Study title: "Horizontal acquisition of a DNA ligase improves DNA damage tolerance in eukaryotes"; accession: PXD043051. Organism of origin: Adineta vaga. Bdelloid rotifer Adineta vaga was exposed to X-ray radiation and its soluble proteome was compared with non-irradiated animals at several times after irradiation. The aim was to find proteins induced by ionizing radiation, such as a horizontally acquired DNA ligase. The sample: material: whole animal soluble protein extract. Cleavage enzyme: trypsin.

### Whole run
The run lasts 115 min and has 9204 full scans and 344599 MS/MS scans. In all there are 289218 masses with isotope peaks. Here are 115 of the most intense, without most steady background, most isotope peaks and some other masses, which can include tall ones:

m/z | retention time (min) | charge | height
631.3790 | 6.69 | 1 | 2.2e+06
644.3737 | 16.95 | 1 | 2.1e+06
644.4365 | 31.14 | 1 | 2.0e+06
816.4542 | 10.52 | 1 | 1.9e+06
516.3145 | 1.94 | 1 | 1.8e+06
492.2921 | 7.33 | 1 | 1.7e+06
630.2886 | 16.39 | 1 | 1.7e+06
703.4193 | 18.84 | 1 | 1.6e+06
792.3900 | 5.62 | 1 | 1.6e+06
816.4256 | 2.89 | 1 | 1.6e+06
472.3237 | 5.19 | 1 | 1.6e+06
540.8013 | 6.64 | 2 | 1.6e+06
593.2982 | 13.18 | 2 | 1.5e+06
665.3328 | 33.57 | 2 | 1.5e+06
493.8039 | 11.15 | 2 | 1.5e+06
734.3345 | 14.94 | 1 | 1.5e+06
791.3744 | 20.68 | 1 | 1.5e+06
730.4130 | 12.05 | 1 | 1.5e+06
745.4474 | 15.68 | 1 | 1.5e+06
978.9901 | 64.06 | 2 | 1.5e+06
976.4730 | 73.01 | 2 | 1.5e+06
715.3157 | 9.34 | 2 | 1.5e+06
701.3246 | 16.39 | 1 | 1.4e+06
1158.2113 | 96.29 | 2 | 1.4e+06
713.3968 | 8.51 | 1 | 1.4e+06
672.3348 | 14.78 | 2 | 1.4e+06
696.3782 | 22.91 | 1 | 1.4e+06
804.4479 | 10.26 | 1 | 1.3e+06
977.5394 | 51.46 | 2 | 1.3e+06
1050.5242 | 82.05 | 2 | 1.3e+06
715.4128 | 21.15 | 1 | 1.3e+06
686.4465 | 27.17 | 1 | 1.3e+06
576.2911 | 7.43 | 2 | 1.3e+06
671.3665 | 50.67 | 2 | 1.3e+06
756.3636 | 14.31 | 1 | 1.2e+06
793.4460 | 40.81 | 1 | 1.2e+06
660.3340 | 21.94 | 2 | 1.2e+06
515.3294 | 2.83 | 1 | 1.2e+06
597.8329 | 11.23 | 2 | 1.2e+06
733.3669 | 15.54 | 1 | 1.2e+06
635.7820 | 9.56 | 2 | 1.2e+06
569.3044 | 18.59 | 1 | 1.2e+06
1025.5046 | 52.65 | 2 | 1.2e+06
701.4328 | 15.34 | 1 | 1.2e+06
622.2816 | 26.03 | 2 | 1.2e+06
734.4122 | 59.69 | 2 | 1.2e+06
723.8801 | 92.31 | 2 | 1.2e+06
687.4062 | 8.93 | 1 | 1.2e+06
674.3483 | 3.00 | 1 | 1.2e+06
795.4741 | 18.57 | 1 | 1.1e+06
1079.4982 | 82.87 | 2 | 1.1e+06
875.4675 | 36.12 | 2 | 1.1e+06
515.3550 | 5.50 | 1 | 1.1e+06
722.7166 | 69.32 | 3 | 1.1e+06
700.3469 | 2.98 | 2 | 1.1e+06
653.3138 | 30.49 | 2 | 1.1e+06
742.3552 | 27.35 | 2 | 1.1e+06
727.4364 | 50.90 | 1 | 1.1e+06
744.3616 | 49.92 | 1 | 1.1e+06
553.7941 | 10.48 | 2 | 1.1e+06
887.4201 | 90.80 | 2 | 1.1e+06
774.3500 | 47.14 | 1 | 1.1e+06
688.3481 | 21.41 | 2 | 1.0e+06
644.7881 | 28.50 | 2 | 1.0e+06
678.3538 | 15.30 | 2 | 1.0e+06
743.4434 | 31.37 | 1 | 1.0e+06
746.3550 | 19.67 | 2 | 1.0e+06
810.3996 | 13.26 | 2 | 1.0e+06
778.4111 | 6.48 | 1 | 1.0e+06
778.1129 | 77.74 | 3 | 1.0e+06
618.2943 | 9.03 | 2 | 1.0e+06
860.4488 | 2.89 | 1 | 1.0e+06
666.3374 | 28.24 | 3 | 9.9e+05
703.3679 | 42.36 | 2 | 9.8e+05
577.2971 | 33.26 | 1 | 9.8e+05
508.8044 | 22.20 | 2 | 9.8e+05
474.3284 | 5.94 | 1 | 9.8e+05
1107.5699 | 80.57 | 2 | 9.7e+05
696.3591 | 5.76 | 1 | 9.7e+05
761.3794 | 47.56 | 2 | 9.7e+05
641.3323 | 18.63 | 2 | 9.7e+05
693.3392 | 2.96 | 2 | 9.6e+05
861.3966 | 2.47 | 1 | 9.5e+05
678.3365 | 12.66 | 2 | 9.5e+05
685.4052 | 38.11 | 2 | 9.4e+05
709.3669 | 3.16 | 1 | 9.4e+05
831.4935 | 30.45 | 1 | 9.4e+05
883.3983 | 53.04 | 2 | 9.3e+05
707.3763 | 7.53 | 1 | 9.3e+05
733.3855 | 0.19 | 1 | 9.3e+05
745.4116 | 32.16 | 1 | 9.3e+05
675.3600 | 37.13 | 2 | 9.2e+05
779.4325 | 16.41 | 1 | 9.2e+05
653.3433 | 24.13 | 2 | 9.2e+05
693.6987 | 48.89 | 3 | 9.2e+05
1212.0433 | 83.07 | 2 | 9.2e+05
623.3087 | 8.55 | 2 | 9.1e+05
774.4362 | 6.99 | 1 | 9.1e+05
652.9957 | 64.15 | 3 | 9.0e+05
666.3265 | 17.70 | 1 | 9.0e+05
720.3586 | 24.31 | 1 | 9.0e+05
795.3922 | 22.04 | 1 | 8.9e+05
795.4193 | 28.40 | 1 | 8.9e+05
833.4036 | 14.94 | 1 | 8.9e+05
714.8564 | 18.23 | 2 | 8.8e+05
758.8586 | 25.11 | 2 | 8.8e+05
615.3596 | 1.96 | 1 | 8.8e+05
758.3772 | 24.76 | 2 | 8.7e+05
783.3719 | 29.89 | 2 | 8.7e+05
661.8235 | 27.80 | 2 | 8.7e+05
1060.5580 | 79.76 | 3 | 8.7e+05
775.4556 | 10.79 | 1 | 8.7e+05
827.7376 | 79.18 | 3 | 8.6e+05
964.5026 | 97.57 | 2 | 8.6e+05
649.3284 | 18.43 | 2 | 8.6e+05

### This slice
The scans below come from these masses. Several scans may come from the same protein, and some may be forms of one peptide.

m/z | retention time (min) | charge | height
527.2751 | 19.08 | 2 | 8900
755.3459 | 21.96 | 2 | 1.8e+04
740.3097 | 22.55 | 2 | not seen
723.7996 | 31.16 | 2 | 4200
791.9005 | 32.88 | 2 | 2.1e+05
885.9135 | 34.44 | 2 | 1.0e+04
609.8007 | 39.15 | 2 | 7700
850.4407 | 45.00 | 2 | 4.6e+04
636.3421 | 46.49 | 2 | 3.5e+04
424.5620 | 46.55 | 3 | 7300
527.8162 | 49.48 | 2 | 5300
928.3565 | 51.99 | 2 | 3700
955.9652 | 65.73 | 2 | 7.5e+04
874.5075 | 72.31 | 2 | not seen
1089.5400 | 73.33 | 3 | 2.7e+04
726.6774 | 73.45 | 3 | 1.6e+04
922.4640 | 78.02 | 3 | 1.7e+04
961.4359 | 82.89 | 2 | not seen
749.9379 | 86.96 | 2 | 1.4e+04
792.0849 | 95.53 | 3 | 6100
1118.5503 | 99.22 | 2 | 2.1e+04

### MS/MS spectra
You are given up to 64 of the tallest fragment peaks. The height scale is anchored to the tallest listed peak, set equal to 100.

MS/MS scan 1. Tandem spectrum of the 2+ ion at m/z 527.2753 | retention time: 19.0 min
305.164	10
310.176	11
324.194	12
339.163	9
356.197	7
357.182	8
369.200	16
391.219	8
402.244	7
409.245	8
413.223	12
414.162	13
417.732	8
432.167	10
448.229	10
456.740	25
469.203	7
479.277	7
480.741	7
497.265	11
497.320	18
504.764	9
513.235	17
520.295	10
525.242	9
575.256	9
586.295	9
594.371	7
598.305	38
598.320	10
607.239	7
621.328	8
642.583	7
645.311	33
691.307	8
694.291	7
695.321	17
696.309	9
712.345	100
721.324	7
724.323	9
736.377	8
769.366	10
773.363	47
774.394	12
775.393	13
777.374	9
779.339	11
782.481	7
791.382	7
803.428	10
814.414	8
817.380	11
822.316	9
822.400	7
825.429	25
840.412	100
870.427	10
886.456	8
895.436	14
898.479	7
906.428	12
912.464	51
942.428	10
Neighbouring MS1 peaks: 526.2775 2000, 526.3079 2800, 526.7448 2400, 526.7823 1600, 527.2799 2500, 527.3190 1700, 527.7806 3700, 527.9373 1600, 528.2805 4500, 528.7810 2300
Peptide candidates: {"[+42.0106]-VSLNTQHGR": "confident"}
From: Uncharacterized protein (EDS130_LOCUS23968, A0A814UNY6, Adineta ricciae)
Annotation: {"b3-H2O": 324.194, "y3": 369.200, "y7²⁺": 413.223, "y8-NH3²⁺": 448.229, "y8²⁺": 456.740, "y4": 497.265, "y5": 598.305, "y6-NH3": 695.321, "y6": 712.345, "b7": 822.400, "y7": 825.429, "y8-NH3": 895.436, "y8": 912.464}

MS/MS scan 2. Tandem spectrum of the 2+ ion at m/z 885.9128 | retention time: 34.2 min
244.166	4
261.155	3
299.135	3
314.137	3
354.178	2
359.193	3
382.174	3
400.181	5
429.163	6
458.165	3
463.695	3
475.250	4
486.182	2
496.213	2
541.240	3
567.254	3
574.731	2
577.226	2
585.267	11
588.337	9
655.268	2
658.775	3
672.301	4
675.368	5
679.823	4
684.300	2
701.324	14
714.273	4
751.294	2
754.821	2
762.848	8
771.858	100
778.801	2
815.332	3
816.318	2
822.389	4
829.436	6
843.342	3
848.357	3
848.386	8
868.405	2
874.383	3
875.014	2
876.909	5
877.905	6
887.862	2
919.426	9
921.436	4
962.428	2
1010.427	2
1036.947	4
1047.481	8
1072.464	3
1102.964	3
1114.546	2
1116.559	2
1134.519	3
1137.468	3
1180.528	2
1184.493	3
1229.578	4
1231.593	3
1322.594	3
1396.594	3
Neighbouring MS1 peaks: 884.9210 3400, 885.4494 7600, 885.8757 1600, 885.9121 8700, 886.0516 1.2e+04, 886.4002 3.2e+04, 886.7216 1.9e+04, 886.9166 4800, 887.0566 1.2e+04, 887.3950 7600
Peptide candidates: unassigned

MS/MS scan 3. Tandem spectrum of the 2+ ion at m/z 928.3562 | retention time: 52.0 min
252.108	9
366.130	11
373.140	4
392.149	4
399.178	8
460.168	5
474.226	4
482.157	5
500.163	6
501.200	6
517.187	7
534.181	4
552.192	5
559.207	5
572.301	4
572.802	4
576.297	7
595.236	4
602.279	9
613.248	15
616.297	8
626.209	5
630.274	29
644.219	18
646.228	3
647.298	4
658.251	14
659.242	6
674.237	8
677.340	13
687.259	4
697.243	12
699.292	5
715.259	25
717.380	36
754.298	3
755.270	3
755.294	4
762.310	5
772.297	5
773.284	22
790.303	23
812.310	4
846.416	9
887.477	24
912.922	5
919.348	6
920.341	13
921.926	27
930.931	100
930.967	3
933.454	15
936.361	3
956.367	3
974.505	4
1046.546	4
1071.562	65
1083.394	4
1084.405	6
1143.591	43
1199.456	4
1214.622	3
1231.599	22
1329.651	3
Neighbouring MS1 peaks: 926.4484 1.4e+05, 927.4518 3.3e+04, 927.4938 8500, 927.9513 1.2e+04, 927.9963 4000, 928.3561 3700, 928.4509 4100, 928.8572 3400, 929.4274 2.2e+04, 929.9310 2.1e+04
Peptide candidates: {"HNFC[+57.0215]DVYFDYC[+57.0215]C[+57.0215]R": "fairly confident"}
From: Papilin-like protein (IZO911_LOCUS25171, A0A814S0T1, Adineta steineri)
Annotation: {"b2": 252.108, "b3": 399.178, "b7-NH3²⁺": 460.168, "b4": 559.207, "y4": 658.251, "b5": 674.237, "y5-H2O": 755.270, "b6-H2O": 755.294, "y5": 773.284, "precursor-H2O²⁺": 919.348, "y6": 920.341, "b7": 936.361, "y7": 1083.394}

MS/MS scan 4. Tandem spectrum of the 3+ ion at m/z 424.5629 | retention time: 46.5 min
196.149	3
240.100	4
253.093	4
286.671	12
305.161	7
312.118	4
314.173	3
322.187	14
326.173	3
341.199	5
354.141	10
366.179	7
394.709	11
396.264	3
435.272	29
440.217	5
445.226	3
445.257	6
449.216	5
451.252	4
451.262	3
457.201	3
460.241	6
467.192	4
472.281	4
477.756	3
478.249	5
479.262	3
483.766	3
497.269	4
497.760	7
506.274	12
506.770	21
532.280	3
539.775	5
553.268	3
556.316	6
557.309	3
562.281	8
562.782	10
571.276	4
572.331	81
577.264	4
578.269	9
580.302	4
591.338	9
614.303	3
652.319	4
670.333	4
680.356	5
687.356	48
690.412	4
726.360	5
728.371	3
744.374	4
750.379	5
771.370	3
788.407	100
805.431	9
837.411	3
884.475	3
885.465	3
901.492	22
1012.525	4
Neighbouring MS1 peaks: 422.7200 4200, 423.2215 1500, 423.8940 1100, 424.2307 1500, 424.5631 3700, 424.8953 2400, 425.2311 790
Peptide candidates: {"LEQITDHIFR": "confident"}
From: EF-hand domain-containing protein (IZO911_LOCUS1067, A0A813M322, Adineta steineri)
Annotation: {"int(DH)": 253.093, "y4²⁺": 286.671, "y2-NH3": 305.161, "y2": 322.187, "int(TDH)": 354.141, "int(DHI)": 366.179, "y6²⁺": 394.709, "y3": 435.272, "y7²⁺": 451.252, "y8-H2O²⁺": 506.274, "y8-NH3²⁺": 506.770, "y4": 572.331, "y5-NH3": 670.333, "y5": 687.356, "y6-NH3": 771.370, "y6": 788.407, "b7": 837.411, "y7-NH3": 884.475, "y7": 901.492, "y8-NH3": 1012.525}

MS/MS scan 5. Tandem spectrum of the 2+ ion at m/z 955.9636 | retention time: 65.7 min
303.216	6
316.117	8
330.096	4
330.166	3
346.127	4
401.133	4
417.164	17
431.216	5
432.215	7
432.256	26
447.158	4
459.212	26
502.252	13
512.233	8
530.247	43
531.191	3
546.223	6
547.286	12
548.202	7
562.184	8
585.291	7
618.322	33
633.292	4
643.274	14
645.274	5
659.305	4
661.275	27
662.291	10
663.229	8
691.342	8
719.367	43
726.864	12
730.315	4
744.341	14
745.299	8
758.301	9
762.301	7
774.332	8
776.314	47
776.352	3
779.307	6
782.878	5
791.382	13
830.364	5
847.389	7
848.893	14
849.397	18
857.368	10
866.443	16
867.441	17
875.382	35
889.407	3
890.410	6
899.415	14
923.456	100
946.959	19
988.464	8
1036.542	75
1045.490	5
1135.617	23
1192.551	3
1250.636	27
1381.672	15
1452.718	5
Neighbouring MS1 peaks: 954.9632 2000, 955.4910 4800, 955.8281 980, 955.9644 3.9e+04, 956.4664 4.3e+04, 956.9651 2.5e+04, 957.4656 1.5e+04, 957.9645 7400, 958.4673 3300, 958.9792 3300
Peptide candidates: no reliable match

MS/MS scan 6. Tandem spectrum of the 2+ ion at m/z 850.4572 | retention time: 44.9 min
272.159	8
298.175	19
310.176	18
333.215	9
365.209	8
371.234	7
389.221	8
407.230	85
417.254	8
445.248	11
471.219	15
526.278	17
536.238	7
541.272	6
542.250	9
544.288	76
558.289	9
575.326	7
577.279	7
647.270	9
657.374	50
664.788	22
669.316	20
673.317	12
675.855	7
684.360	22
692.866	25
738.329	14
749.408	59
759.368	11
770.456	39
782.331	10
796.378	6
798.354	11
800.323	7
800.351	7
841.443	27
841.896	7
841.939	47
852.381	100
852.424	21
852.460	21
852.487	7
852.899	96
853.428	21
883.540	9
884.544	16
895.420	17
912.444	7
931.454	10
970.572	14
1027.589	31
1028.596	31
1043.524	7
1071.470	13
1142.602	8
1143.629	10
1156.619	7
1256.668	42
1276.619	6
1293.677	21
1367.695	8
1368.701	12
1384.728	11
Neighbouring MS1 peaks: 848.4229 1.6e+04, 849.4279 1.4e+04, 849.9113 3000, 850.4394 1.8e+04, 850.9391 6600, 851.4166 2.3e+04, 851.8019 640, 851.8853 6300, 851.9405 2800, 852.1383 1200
Peptide candidates: {"TTIQNDGSLIIHPYK": "confident"}
From: Papilin-like protein (IZO911_LOCUS25171, A0A814S0T1, Adineta steineri)
Annotation: {"b3-H2O": 298.175, "y2": 310.176, "y3-H2O": 389.221, "y3": 407.230, "int(IQND)": 471.219, "y4-H2O": 526.278, "y4": 544.288, "b5": 558.289, "y5": 657.374, "b6": 673.317, "y12-NH3²⁺": 684.360, "y12²⁺": 692.866, "y13²⁺": 749.408, "y6": 770.456, "b8-NH3": 800.351, "precursor-H2O²⁺": 841.443, "precursor-NH3²⁺": 841.939, "y7": 883.540, "b9-H2O": 912.444, "y8": 970.572, "y9": 1027.589, "y9 M+1": 1028.596, "b10": 1043.524, "b11": 1156.619, "y11": 1256.668, "b12": 1293.677, "y12-NH3": 1367.695, "y12-NH3 M+1": 1368.701, "y12": 1384.728}

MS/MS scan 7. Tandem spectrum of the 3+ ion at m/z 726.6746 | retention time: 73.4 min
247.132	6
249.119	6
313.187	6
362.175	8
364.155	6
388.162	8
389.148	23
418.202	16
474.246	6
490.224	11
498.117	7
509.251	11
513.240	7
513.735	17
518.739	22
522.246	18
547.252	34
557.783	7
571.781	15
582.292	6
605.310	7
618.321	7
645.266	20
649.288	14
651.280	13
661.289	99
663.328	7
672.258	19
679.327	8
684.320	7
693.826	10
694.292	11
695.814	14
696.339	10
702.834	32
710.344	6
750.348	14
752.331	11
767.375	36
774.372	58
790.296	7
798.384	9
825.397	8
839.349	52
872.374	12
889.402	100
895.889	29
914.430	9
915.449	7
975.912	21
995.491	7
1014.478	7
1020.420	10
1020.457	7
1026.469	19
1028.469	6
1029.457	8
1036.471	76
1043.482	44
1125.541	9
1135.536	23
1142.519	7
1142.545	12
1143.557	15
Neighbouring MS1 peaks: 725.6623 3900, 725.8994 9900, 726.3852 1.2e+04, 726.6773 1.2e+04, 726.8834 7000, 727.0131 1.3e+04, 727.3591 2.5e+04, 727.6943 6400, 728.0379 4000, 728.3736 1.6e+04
Peptide candidates: unknown

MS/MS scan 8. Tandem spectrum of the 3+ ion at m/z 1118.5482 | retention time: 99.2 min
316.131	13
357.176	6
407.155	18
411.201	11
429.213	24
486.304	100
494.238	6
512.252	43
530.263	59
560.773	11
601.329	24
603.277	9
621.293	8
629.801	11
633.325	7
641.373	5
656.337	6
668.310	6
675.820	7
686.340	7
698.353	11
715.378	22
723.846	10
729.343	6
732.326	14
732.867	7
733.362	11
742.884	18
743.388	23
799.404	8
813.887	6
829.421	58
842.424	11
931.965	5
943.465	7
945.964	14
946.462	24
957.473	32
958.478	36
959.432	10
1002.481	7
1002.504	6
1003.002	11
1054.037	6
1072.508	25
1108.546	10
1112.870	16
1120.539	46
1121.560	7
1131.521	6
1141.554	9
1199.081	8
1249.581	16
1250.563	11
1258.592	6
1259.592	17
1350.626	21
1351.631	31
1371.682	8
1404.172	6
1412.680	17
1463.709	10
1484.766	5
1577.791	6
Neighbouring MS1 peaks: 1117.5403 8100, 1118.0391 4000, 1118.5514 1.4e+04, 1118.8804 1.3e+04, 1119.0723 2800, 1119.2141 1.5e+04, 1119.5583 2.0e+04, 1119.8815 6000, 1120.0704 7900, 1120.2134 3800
Peptide candidates: unknown

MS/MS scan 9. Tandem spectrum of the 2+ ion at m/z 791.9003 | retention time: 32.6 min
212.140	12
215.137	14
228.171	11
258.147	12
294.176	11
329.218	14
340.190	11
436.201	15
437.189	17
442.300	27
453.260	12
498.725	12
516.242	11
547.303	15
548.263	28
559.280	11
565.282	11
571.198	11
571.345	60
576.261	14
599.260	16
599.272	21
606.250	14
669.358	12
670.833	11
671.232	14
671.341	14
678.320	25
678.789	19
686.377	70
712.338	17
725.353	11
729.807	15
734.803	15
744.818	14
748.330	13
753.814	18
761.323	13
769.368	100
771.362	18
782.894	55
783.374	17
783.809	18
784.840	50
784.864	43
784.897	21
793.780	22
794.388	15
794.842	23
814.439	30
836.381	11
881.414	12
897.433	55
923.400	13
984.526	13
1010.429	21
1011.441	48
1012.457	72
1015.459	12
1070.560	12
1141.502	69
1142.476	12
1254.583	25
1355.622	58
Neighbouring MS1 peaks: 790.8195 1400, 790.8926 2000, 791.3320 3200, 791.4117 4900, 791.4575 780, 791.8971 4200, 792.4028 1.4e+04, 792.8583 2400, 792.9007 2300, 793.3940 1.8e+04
Peptide candidates: {"KVTLEDQGLYTC[+57.0215]R": "confident"}
From: Papilin-like protein (IZO911_LOCUS25171, A0A814S0T1, Adineta steineri)
Annotation: {"int(TL)": 215.137, "b2": 228.171, "b3": 329.218, "y3": 436.201, "b4": 442.300, "b5": 571.345, "y4": 599.260, "b6-NH3": 669.358, "y11²⁺": 678.320, "b6": 686.377, "y5": 712.338, "y6": 769.368, "precursor-H2O²⁺": 782.894, "precursor-NH3²⁺": 783.374, "b7": 814.439, "y7": 897.433, "b9": 984.526, "y8": 1012.457, "y9": 1141.502, "y10": 1254.583, "y11": 1355.622}

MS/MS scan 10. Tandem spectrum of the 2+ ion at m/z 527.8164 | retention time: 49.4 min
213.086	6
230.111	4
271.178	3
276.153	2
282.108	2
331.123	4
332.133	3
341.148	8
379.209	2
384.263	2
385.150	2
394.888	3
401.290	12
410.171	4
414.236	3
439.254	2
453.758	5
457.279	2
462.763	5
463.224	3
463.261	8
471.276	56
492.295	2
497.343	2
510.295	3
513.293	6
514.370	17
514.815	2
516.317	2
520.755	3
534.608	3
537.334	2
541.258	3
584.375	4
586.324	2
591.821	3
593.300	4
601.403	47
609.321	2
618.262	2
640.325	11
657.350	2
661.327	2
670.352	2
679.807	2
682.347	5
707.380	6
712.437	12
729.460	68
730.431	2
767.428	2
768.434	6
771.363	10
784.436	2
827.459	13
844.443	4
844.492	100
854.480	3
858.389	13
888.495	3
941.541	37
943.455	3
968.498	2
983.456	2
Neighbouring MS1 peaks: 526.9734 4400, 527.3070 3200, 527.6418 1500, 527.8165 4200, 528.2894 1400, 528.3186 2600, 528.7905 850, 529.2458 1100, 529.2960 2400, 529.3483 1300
Peptide candidates: {"LPDQSLLIR": "confident"}
From: Papilin-like protein (IZO911_LOCUS25171, A0A814S0T1, Adineta steineri)
Annotation: {"int(PD)": 213.086, "y2-NH3": 271.178, "int(DQS)": 331.123, "int(PDQ)": 341.148, "y3-NH3": 384.263, "y3": 401.290, "y7-NH3²⁺": 414.236, "y8-NH3²⁺": 462.763, "y8²⁺": 471.276, "y4-NH3": 497.343, "y4": 514.370, "b5": 541.258, "y5-NH3": 584.375, "y5": 601.403, "y6-NH3": 712.437, "y6": 729.460, "b7": 767.428, "y7-NH3": 827.459, "y7": 844.492, "y8": 941.541}

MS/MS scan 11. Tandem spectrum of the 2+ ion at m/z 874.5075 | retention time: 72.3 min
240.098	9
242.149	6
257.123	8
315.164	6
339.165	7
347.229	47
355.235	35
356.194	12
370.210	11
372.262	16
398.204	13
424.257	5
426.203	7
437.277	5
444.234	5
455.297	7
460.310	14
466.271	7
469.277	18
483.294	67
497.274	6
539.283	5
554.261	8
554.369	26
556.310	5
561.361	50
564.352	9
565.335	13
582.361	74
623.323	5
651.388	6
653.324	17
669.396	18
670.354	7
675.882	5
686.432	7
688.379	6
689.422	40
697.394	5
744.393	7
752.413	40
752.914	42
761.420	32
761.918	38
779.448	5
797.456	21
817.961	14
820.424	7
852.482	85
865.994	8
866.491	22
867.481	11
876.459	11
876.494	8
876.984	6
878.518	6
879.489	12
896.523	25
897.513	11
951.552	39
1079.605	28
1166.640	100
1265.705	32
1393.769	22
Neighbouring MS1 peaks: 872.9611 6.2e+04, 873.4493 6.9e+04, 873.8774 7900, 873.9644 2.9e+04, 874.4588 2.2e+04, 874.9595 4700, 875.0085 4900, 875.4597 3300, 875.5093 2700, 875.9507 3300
Peptide candidates: {"LLQQVSQVYQTISLK": "confident"}
From: Eukaryotic translation initiation factor 3 subunit A (XAT740_LOCUS14223, A0A814I801, Adineta ricciae)
Annotation: {"int(LQ)": 242.149, "int(QQ)": 257.123, "int(QVS)": 315.164, "y3": 347.229, "b3": 355.235, "int(QQV)": 356.194, "int(LQQ)": 370.210, "a4": 455.297, "y4": 460.310, "b4-NH3": 466.271, "int(LQQV)": 469.277, "b4": 483.294, "a5": 554.369, "y5": 561.361, "b5-H2O": 564.352, "b5-NH3": 565.335, "b5": 582.361, "b6-H2O": 651.388, "b6": 669.396, "y12-H2O²⁺": 688.379, "y6": 689.422, "y12²⁺": 697.394, "y13-H2O²⁺": 752.413, "y13-NH3²⁺": 752.914, "y13²⁺": 761.420, "y13²⁺ M+1": 761.918, "b7-H2O": 779.448, "b7": 797.456, "y14²⁺": 817.961, "y7": 852.482, "precursor-NH3²⁺": 865.994, "b8-H2O": 878.518, "b8-NH3": 879.489, "b8": 896.523, "y8": 951.552, "y9": 1079.605, "y10": 1166.640, "y11": 1265.705, "y12": 1393.769}

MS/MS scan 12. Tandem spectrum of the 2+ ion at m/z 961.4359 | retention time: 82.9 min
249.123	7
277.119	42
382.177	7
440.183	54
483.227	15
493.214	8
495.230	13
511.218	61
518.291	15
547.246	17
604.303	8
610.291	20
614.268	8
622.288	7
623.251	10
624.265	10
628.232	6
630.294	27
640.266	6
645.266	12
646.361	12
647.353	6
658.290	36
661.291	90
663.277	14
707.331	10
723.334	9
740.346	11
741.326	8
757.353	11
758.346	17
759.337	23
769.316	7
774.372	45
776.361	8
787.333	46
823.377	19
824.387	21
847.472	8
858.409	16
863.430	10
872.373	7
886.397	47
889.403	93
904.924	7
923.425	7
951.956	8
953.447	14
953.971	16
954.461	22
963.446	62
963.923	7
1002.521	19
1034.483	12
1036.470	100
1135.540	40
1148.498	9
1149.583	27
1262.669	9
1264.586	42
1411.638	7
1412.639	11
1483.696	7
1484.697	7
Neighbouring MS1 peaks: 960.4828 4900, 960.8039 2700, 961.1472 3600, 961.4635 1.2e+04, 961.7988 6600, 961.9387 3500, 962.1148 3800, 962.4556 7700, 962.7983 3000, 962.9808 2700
Peptide candidates: no reliable match

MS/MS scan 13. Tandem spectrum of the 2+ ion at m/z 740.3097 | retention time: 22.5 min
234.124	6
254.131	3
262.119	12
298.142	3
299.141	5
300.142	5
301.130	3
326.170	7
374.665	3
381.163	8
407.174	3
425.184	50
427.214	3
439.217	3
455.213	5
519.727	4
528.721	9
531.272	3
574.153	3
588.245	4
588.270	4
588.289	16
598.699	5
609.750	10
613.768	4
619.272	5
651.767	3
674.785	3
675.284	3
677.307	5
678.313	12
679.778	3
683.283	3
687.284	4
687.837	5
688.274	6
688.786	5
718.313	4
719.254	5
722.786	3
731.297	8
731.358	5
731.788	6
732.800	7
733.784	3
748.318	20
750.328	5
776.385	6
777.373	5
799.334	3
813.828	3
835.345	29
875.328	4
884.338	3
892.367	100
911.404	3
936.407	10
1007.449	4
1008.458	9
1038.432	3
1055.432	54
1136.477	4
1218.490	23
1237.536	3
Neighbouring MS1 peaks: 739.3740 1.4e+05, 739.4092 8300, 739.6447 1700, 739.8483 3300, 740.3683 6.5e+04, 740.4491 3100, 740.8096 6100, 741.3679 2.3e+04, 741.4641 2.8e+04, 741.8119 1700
Peptide candidates: {"NFYYGSC[+57.0215]GGNANR": "confident"}
From: Papilin-like protein (IZO911_LOCUS25171, A0A814S0T1, Adineta steineri)
Annotation: {"a2": 234.124, "b2": 262.119, "y7²⁺": 374.665, "b3-H2O": 407.174, "b3": 425.184, "y5": 531.272, "b4": 588.245, "y6": 588.289, "y11²⁺": 609.750, "y12-NH3²⁺": 674.785, "y12-NH3²⁺ M+1": 675.284, "y12²⁺": 683.283, "precursor-H2O²⁺": 731.297, "precursor-NH3²⁺": 731.788, "y7": 748.318, "y8": 835.345, "y9-NH3": 875.328, "y9": 892.367, "y10": 1055.432, "y11": 1218.490}
Probably co-isolated: EITEAC[+57.0215]VGSEEQK (2+), giving y6 677.307, y8 936.407, y9 1007.449, y11 1237.536

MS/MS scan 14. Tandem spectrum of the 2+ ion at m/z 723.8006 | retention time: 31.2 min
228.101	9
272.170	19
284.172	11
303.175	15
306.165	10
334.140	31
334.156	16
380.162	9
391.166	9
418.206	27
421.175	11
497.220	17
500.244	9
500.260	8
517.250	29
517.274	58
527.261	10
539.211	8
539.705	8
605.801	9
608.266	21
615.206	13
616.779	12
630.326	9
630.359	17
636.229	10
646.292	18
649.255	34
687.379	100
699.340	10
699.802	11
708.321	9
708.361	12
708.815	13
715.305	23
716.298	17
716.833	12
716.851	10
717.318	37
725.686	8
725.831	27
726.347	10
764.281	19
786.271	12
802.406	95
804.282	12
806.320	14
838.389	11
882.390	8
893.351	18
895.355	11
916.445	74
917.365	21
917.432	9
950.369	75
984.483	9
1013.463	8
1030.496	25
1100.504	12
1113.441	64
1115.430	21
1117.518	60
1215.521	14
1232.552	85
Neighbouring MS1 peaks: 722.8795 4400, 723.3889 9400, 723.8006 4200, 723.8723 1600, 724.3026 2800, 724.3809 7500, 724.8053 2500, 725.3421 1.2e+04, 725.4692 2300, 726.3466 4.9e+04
Peptide candidates: {"FWYGSC[+57.0215]EGNGNR": "fairly confident"}
From: a variant or close relative of Papilin-like protein (IZO911_LOCUS25171, A0A814S0T1, Adineta steineri)
Annotation: {"a2": 306.165, "b2": 334.156, "b3": 497.220, "y5": 517.250, "y6": 646.292, "y7": 806.320, "y8": 893.351, "y9": 950.369, "y10": 1113.441}

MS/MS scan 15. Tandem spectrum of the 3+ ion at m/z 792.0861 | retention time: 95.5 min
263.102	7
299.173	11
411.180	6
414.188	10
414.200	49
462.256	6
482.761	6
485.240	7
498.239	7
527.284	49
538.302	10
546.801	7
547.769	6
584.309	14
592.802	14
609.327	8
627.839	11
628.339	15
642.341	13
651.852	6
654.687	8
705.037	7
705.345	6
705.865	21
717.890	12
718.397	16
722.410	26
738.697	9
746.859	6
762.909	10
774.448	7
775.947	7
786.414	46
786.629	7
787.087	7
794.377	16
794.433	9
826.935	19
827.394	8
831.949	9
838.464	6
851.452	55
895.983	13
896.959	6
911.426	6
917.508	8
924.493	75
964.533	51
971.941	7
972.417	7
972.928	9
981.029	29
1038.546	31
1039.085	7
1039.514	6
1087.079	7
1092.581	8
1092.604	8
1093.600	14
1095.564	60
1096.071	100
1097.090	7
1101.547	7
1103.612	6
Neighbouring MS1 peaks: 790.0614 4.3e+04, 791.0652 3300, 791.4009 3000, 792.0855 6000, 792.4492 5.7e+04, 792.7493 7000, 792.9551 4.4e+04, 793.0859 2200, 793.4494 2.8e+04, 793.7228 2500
Peptide candidates: unassigned

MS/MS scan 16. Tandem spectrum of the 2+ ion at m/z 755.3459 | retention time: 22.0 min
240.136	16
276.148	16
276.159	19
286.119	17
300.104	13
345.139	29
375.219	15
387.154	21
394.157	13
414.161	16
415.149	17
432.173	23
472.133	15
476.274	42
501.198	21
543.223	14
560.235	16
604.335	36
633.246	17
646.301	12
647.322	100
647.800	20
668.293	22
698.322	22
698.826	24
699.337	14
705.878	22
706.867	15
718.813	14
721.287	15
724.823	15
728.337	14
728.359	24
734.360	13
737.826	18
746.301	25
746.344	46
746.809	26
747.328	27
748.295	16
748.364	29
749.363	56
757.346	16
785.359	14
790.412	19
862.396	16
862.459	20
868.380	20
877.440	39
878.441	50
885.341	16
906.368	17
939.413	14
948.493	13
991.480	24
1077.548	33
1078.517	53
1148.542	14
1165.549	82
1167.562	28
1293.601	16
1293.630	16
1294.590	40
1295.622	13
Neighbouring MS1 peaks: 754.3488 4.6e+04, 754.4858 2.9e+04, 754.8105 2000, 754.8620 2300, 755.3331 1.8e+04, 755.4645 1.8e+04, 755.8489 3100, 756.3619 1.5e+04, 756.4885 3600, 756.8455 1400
Peptide candidates: {"NTESSNSWQTVEK": "confident"}
From: Eukaryotic translation initiation factor 3 subunit A (XAT740_LOCUS14223, A0A814I801, Adineta ricciae)
Annotation: {"y2": 276.159, "b3": 345.139, "y3": 375.219, "b4-H2O": 414.161, "b4-NH3": 415.149, "b4": 432.173, "y4": 476.274, "b5-H2O": 501.198, "y5": 604.335, "b6": 633.246, "y11²⁺": 647.800, "y12²⁺": 698.322, "y12²⁺ M+1": 698.826, "precursor-H2O²⁺": 746.344, "y6": 790.412, "y7": 877.440, "b8": 906.368, "y8": 991.480, "y9": 1078.517, "y10-NH3": 1148.542, "y10": 1165.549, "y11": 1294.590}

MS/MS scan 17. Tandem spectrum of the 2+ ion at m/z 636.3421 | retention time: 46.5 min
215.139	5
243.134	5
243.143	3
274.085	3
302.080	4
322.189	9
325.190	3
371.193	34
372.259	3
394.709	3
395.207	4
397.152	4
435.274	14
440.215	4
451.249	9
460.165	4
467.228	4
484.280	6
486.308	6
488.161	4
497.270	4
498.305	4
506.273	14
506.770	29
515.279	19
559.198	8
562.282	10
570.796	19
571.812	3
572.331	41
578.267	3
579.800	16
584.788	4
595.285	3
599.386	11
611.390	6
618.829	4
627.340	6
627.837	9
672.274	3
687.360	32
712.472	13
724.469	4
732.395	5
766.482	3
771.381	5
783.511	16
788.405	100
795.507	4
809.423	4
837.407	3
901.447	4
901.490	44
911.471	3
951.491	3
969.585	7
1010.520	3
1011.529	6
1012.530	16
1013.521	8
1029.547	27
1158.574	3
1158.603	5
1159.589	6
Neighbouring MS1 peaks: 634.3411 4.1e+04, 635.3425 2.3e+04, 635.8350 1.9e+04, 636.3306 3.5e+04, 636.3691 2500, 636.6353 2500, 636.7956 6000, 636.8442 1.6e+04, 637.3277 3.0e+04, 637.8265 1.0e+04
The same neutral mass as scan 4, in a different charge state and at about the same time. Recurring here: that scan's y2, y3, y4, y5, y6, y6²⁺, y7 and y7²⁺.
Peptide candidates: {"LEQITDHIFR": "confident"}
From: EF-hand domain-containing protein (IZO911_LOCUS1067, A0A813M322, Adineta steineri)
Annotation: {"a2": 215.139, "b2": 243.134, "y2": 322.189, "b3": 371.193, "y6²⁺": 394.709, "y3": 435.274, "y7²⁺": 451.249, "int(ITDH)": 467.228, "b4": 484.280, "y8-H2O²⁺": 506.273, "y8-NH3²⁺": 506.770, "y8²⁺": 515.279, "y9-H2O²⁺": 570.796, "y4": 572.331, "y9²⁺": 579.800, "precursor-H2O²⁺": 627.340, "precursor-NH3²⁺": 627.837, "y5": 687.360, "y6-NH3": 771.381, "y6": 788.405, "b7": 837.407, "y7": 901.490, "y8-H2O": 1011.529, "y8-NH3": 1012.530, "y8": 1029.547, "y9": 1158.603}

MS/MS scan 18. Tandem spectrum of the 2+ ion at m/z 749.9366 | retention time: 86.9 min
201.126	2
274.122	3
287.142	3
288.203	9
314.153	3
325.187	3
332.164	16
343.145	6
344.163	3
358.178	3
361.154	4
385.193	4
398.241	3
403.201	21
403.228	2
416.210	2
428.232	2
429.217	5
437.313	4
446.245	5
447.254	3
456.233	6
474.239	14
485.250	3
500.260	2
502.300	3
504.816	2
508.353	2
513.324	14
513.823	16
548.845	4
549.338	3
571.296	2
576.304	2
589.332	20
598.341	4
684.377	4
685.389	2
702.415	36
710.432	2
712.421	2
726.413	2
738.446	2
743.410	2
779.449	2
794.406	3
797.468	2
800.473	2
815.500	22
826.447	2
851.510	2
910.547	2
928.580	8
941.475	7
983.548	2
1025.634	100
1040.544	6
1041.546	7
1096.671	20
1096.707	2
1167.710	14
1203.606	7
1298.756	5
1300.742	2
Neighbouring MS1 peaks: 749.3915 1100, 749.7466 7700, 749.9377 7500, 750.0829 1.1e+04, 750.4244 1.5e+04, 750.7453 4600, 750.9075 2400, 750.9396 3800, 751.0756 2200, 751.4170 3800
Peptide candidates: {"HFKALSIIVSDLR": "leaning", "HFKASLIIVSDLR": "doubtful"}
From: Uncharacterized protein (EDS130_LOCUS2235, A0A814V394, Adineta ricciae), if the peptide is right
Annotation, taking the likeliest candidate: {"y2": 288.203, "y3": 403.228, "y5": 589.332, "b6": 684.377, "y6-NH3": 685.389, "y6": 702.415, "b7": 797.468, "y7": 815.500, "b8": 910.547}

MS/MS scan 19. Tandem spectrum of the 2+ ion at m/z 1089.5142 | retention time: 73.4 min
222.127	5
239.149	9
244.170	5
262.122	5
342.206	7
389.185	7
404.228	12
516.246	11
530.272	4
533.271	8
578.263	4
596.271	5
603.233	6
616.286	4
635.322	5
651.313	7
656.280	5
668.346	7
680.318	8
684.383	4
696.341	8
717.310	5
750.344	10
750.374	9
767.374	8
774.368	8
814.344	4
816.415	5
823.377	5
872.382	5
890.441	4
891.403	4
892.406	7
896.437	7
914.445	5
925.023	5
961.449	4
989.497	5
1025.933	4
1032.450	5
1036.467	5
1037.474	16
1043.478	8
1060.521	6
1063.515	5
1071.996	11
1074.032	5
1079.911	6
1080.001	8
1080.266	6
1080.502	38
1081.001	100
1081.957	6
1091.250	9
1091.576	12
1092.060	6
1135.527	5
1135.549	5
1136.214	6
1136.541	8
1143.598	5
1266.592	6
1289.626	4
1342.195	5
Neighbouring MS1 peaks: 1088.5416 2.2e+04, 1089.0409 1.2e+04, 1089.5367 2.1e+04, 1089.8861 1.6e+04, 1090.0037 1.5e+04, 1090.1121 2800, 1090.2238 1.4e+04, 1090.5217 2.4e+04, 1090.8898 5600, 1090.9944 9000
Peptide candidates: unidentified

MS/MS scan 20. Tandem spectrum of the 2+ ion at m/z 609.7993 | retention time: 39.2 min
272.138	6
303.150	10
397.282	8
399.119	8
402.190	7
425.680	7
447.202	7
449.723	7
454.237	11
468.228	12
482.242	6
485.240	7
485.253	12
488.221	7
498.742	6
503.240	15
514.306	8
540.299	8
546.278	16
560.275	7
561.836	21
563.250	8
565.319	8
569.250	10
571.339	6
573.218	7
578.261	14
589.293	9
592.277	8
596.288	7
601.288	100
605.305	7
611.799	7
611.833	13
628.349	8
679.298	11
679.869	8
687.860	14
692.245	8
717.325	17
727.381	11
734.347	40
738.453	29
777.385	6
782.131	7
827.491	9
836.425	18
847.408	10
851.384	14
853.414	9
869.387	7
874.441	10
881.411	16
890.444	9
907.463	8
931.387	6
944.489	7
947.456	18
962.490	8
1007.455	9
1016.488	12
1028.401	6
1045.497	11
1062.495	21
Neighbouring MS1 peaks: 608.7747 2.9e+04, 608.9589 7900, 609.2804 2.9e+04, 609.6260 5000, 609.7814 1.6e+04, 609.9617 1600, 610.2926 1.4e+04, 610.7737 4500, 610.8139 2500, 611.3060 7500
Peptide candidates: {"RDGYLEFYR": "fairly confident"}
From: Uncharacterized protein (EDS130_LOCUS23968, A0A814UNY6, Adineta ricciae)
Annotation: {"b2": 272.138, "b5²⁺": 303.150, "y3-NH3": 468.228, "y3": 485.253, "y4-H2O": 596.288, "precursor-NH3²⁺": 601.288, "b5": 605.305, "b6-NH3": 717.325, "y5": 727.381, "b6": 734.347, "b7": 881.411, "y6": 890.444, "y7": 947.456, "y8": 1062.495}

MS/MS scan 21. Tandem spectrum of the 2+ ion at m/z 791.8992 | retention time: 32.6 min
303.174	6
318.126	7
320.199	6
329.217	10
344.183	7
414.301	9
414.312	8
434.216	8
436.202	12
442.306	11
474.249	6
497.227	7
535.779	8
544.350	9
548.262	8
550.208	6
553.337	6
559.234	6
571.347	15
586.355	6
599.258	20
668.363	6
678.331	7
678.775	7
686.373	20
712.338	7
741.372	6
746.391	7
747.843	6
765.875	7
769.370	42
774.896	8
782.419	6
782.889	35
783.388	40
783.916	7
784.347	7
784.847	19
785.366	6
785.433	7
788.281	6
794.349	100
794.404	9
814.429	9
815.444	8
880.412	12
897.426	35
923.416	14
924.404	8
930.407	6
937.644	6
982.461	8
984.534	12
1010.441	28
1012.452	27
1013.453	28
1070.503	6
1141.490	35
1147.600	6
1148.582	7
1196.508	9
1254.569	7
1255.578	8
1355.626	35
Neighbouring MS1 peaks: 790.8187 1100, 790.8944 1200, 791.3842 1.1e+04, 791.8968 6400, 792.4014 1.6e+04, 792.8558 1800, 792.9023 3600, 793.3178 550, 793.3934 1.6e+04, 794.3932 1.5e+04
The same precursor as scan 9 and at about the same time. Shared peaks include scan 9's y4, y5, y6, y7, y8, y9, y10 and y11.
Peptide candidates: {"KVTLEDQGLYTC[+57.0215]R": "confident"}
From: Papilin-like protein (IZO911_LOCUS25171, A0A814S0T1, Adineta steineri)
Annotation: {"y2-NH3": 318.126, "b3": 329.217, "int(TLE)": 344.183, "y3": 436.202, "b4": 442.306, "b5-H2O": 553.337, "b5": 571.347, "y4": 599.258, "b6-H2O": 668.363, "b6": 686.373, "y5": 712.338, "y6": 769.370, "precursor-H2O²⁺": 782.889, "precursor-NH3²⁺": 783.388, "b7": 814.429, "y7-NH3": 880.412, "y7": 897.426, "b9": 984.534, "y8": 1012.452, "y8 M+1": 1013.453, "y9": 1141.490, "b10": 1147.600, "y10": 1254.569, "y10 M+1": 1255.578, "y11": 1355.626}

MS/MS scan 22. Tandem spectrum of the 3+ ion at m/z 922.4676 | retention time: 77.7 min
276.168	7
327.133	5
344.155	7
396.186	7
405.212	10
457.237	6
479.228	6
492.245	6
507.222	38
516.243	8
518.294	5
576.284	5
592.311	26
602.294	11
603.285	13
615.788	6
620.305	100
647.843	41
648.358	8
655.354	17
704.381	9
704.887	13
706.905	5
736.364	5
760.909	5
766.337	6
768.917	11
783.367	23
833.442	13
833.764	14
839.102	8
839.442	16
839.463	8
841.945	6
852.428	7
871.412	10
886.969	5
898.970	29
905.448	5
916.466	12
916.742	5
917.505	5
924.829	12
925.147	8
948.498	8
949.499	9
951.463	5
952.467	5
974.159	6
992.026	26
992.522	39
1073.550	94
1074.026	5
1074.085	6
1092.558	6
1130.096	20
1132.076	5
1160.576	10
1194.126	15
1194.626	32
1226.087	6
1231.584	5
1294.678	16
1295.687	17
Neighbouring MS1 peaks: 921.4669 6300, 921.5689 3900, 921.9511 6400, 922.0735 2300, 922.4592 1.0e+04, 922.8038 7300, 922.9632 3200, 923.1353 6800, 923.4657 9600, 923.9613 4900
Peptide candidates: {"YSQQIYSVNFQLPETQALHLETR": "confident"}
From: Eukaryotic translation initiation factor 3 subunit A (XAT740_LOCUS14223, A0A814I801, Adineta ricciae)
Annotation: {"y2": 276.168, "int(SQQ)": 344.155, "y3": 405.212, "a4": 479.228, "int(QIYS)": 492.245, "b4": 507.222, "y4": 518.294, "a5": 592.311, "b5-H2O": 602.294, "b5-NH3": 603.285, "b5": 620.305, "y11²⁺": 647.843, "y5": 655.354, "y12²⁺": 704.381, "y12²⁺ M+1": 704.887, "b6-NH3": 766.337, "b6": 783.367, "y14-NH3²⁺": 833.442, "y21³⁺": 839.102, "y21³⁺ M+1": 839.442, "y7": 839.463, "y14²⁺": 841.945, "y15²⁺": 898.970, "precursor-H2O³⁺": 916.466, "y16²⁺": 948.498, "b8-H2O": 951.463, "b8-H2O M+1": 952.467, "y17²⁺": 992.026, "y17²⁺ M+1": 992.522, "y18²⁺": 1073.550, "y19²⁺": 1130.096, "y20²⁺": 1194.126, "y20²⁺ M+1": 1194.626, "y11": 1294.678, "y11 M+1": 1295.687}

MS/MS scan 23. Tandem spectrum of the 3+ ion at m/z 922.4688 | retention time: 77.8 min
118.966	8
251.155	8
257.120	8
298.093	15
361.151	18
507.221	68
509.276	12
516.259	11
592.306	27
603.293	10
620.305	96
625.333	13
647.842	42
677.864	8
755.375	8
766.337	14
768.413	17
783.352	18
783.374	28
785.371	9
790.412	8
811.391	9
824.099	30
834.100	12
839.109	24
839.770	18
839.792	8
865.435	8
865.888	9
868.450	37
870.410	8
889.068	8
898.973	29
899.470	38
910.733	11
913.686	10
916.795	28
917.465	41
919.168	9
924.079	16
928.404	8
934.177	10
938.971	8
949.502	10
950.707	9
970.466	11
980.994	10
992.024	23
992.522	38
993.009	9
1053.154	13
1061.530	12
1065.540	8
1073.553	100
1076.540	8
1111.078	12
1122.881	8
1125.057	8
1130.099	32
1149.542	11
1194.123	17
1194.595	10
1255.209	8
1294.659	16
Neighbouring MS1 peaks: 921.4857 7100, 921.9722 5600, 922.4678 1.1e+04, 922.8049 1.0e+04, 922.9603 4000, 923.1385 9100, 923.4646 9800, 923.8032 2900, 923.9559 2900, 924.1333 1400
The same precursor as scan 22 and at about the same time. Recurring here: that scan's b6, y11²⁺, y15²⁺, y17²⁺, y18²⁺, y19²⁺, y20²⁺ and y21³⁺.
Peptide candidates: {"YSQQIYSVNFQLPETQALHLETR": "fairly confident"}
From: Eukaryotic translation initiation factor 3 subunit A (XAT740_LOCUS14223, A0A814I801, Adineta ricciae)
Annotation: {"b3-H2O": 361.151, "b4": 507.221, "a5": 592.306, "b5": 620.305, "y11²⁺": 647.842, "a6": 755.375, "b6-NH3": 766.337, "y13²⁺": 768.413, "b6": 783.374, "y21³⁺": 839.109, "b7": 870.410, "y15²⁺": 898.973, "y15²⁺ M+1": 899.470, "precursor-NH3³⁺": 916.795, "y17²⁺": 992.024, "y17²⁺ M+1": 992.522, "y18²⁺": 1073.553, "y19²⁺": 1130.099, "y20²⁺": 1194.123}

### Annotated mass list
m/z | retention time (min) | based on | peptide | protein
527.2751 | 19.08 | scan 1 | [+42.0106]-VSLNTQHGR | Uncharacterized protein (A0A814UNY6)
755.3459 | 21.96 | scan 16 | NTESSNSWQTVEK | Eukaryotic translation initiation factor 3 subunit A (A0A814I801)
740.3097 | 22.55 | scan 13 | NFYYGSC[+57.0215]GGNANR | Papilin-like protein (A0A814S0T1)
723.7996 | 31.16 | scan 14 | FWYGSC[+57.0215]EGNGNR | a variant or close relative of Papilin-like protein (A0A814S0T1)
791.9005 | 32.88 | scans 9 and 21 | KVTLEDQGLYTC[+57.0215]R | Papilin-like protein (A0A814S0T1)
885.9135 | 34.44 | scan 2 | unknown | -
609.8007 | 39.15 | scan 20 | RDGYLEFYR | Uncharacterized protein (A0A814UNY6)
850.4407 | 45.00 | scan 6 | TTIQNDGSLIIHPYK | Papilin-like protein (A0A814S0T1)
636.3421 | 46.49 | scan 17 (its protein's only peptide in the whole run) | LEQITDHIFR | EF-hand domain-containing protein (A0A813M322) (rests on one peptide)
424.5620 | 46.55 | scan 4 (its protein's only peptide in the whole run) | LEQITDHIFR | EF-hand domain-containing protein (A0A813M322) (rests on one peptide)
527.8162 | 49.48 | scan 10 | LPDQSLLIR | Papilin-like protein (A0A814S0T1)
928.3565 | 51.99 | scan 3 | HNFC[+57.0215]DVYFDYC[+57.0215]C[+57.0215]R | Papilin-like protein (A0A814S0T1)
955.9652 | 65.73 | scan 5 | unknown | -
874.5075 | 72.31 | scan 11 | LLQQVSQVYQTISLK | Eukaryotic translation initiation factor 3 subunit A (A0A814I801)
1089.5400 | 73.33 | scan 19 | unknown | -
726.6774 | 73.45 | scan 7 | unknown | -
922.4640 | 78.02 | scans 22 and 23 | YSQQIYSVNFQLPETQALHLETR | Eukaryotic translation initiation factor 3 subunit A (A0A814I801)
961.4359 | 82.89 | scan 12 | unknown | -
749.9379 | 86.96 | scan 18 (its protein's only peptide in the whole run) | HFKALSIIVSDLR (uncertain) | Uncharacterized protein (A0A814V394), if the peptide is right (rests on one peptide)
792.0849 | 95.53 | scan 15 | unknown | -
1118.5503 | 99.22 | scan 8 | unknown | -

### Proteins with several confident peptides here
- Scans 1 and 20: 2 peptides of Uncharacterized protein (EDS130_LOCUS23968, A0A814UNY6, Adineta ricciae). These scans cover residues 2-10 and 118-126 of its 1166 residues.
- Scans 3, 6, 9, 10, 13, 14 and 21: 6 peptides of Papilin-like protein (IZO911_LOCUS25171, A0A814S0T1, Adineta steineri) or of its close relatives.
- Scans 11, 16, 22 and 23: 3 peptides of Eukaryotic translation initiation factor 3 subunit A (XAT740_LOCUS14223, A0A814I801, Adineta ricciae). These scans cover residues 209-231, 435-449 and 982-994 of its 1122 residues.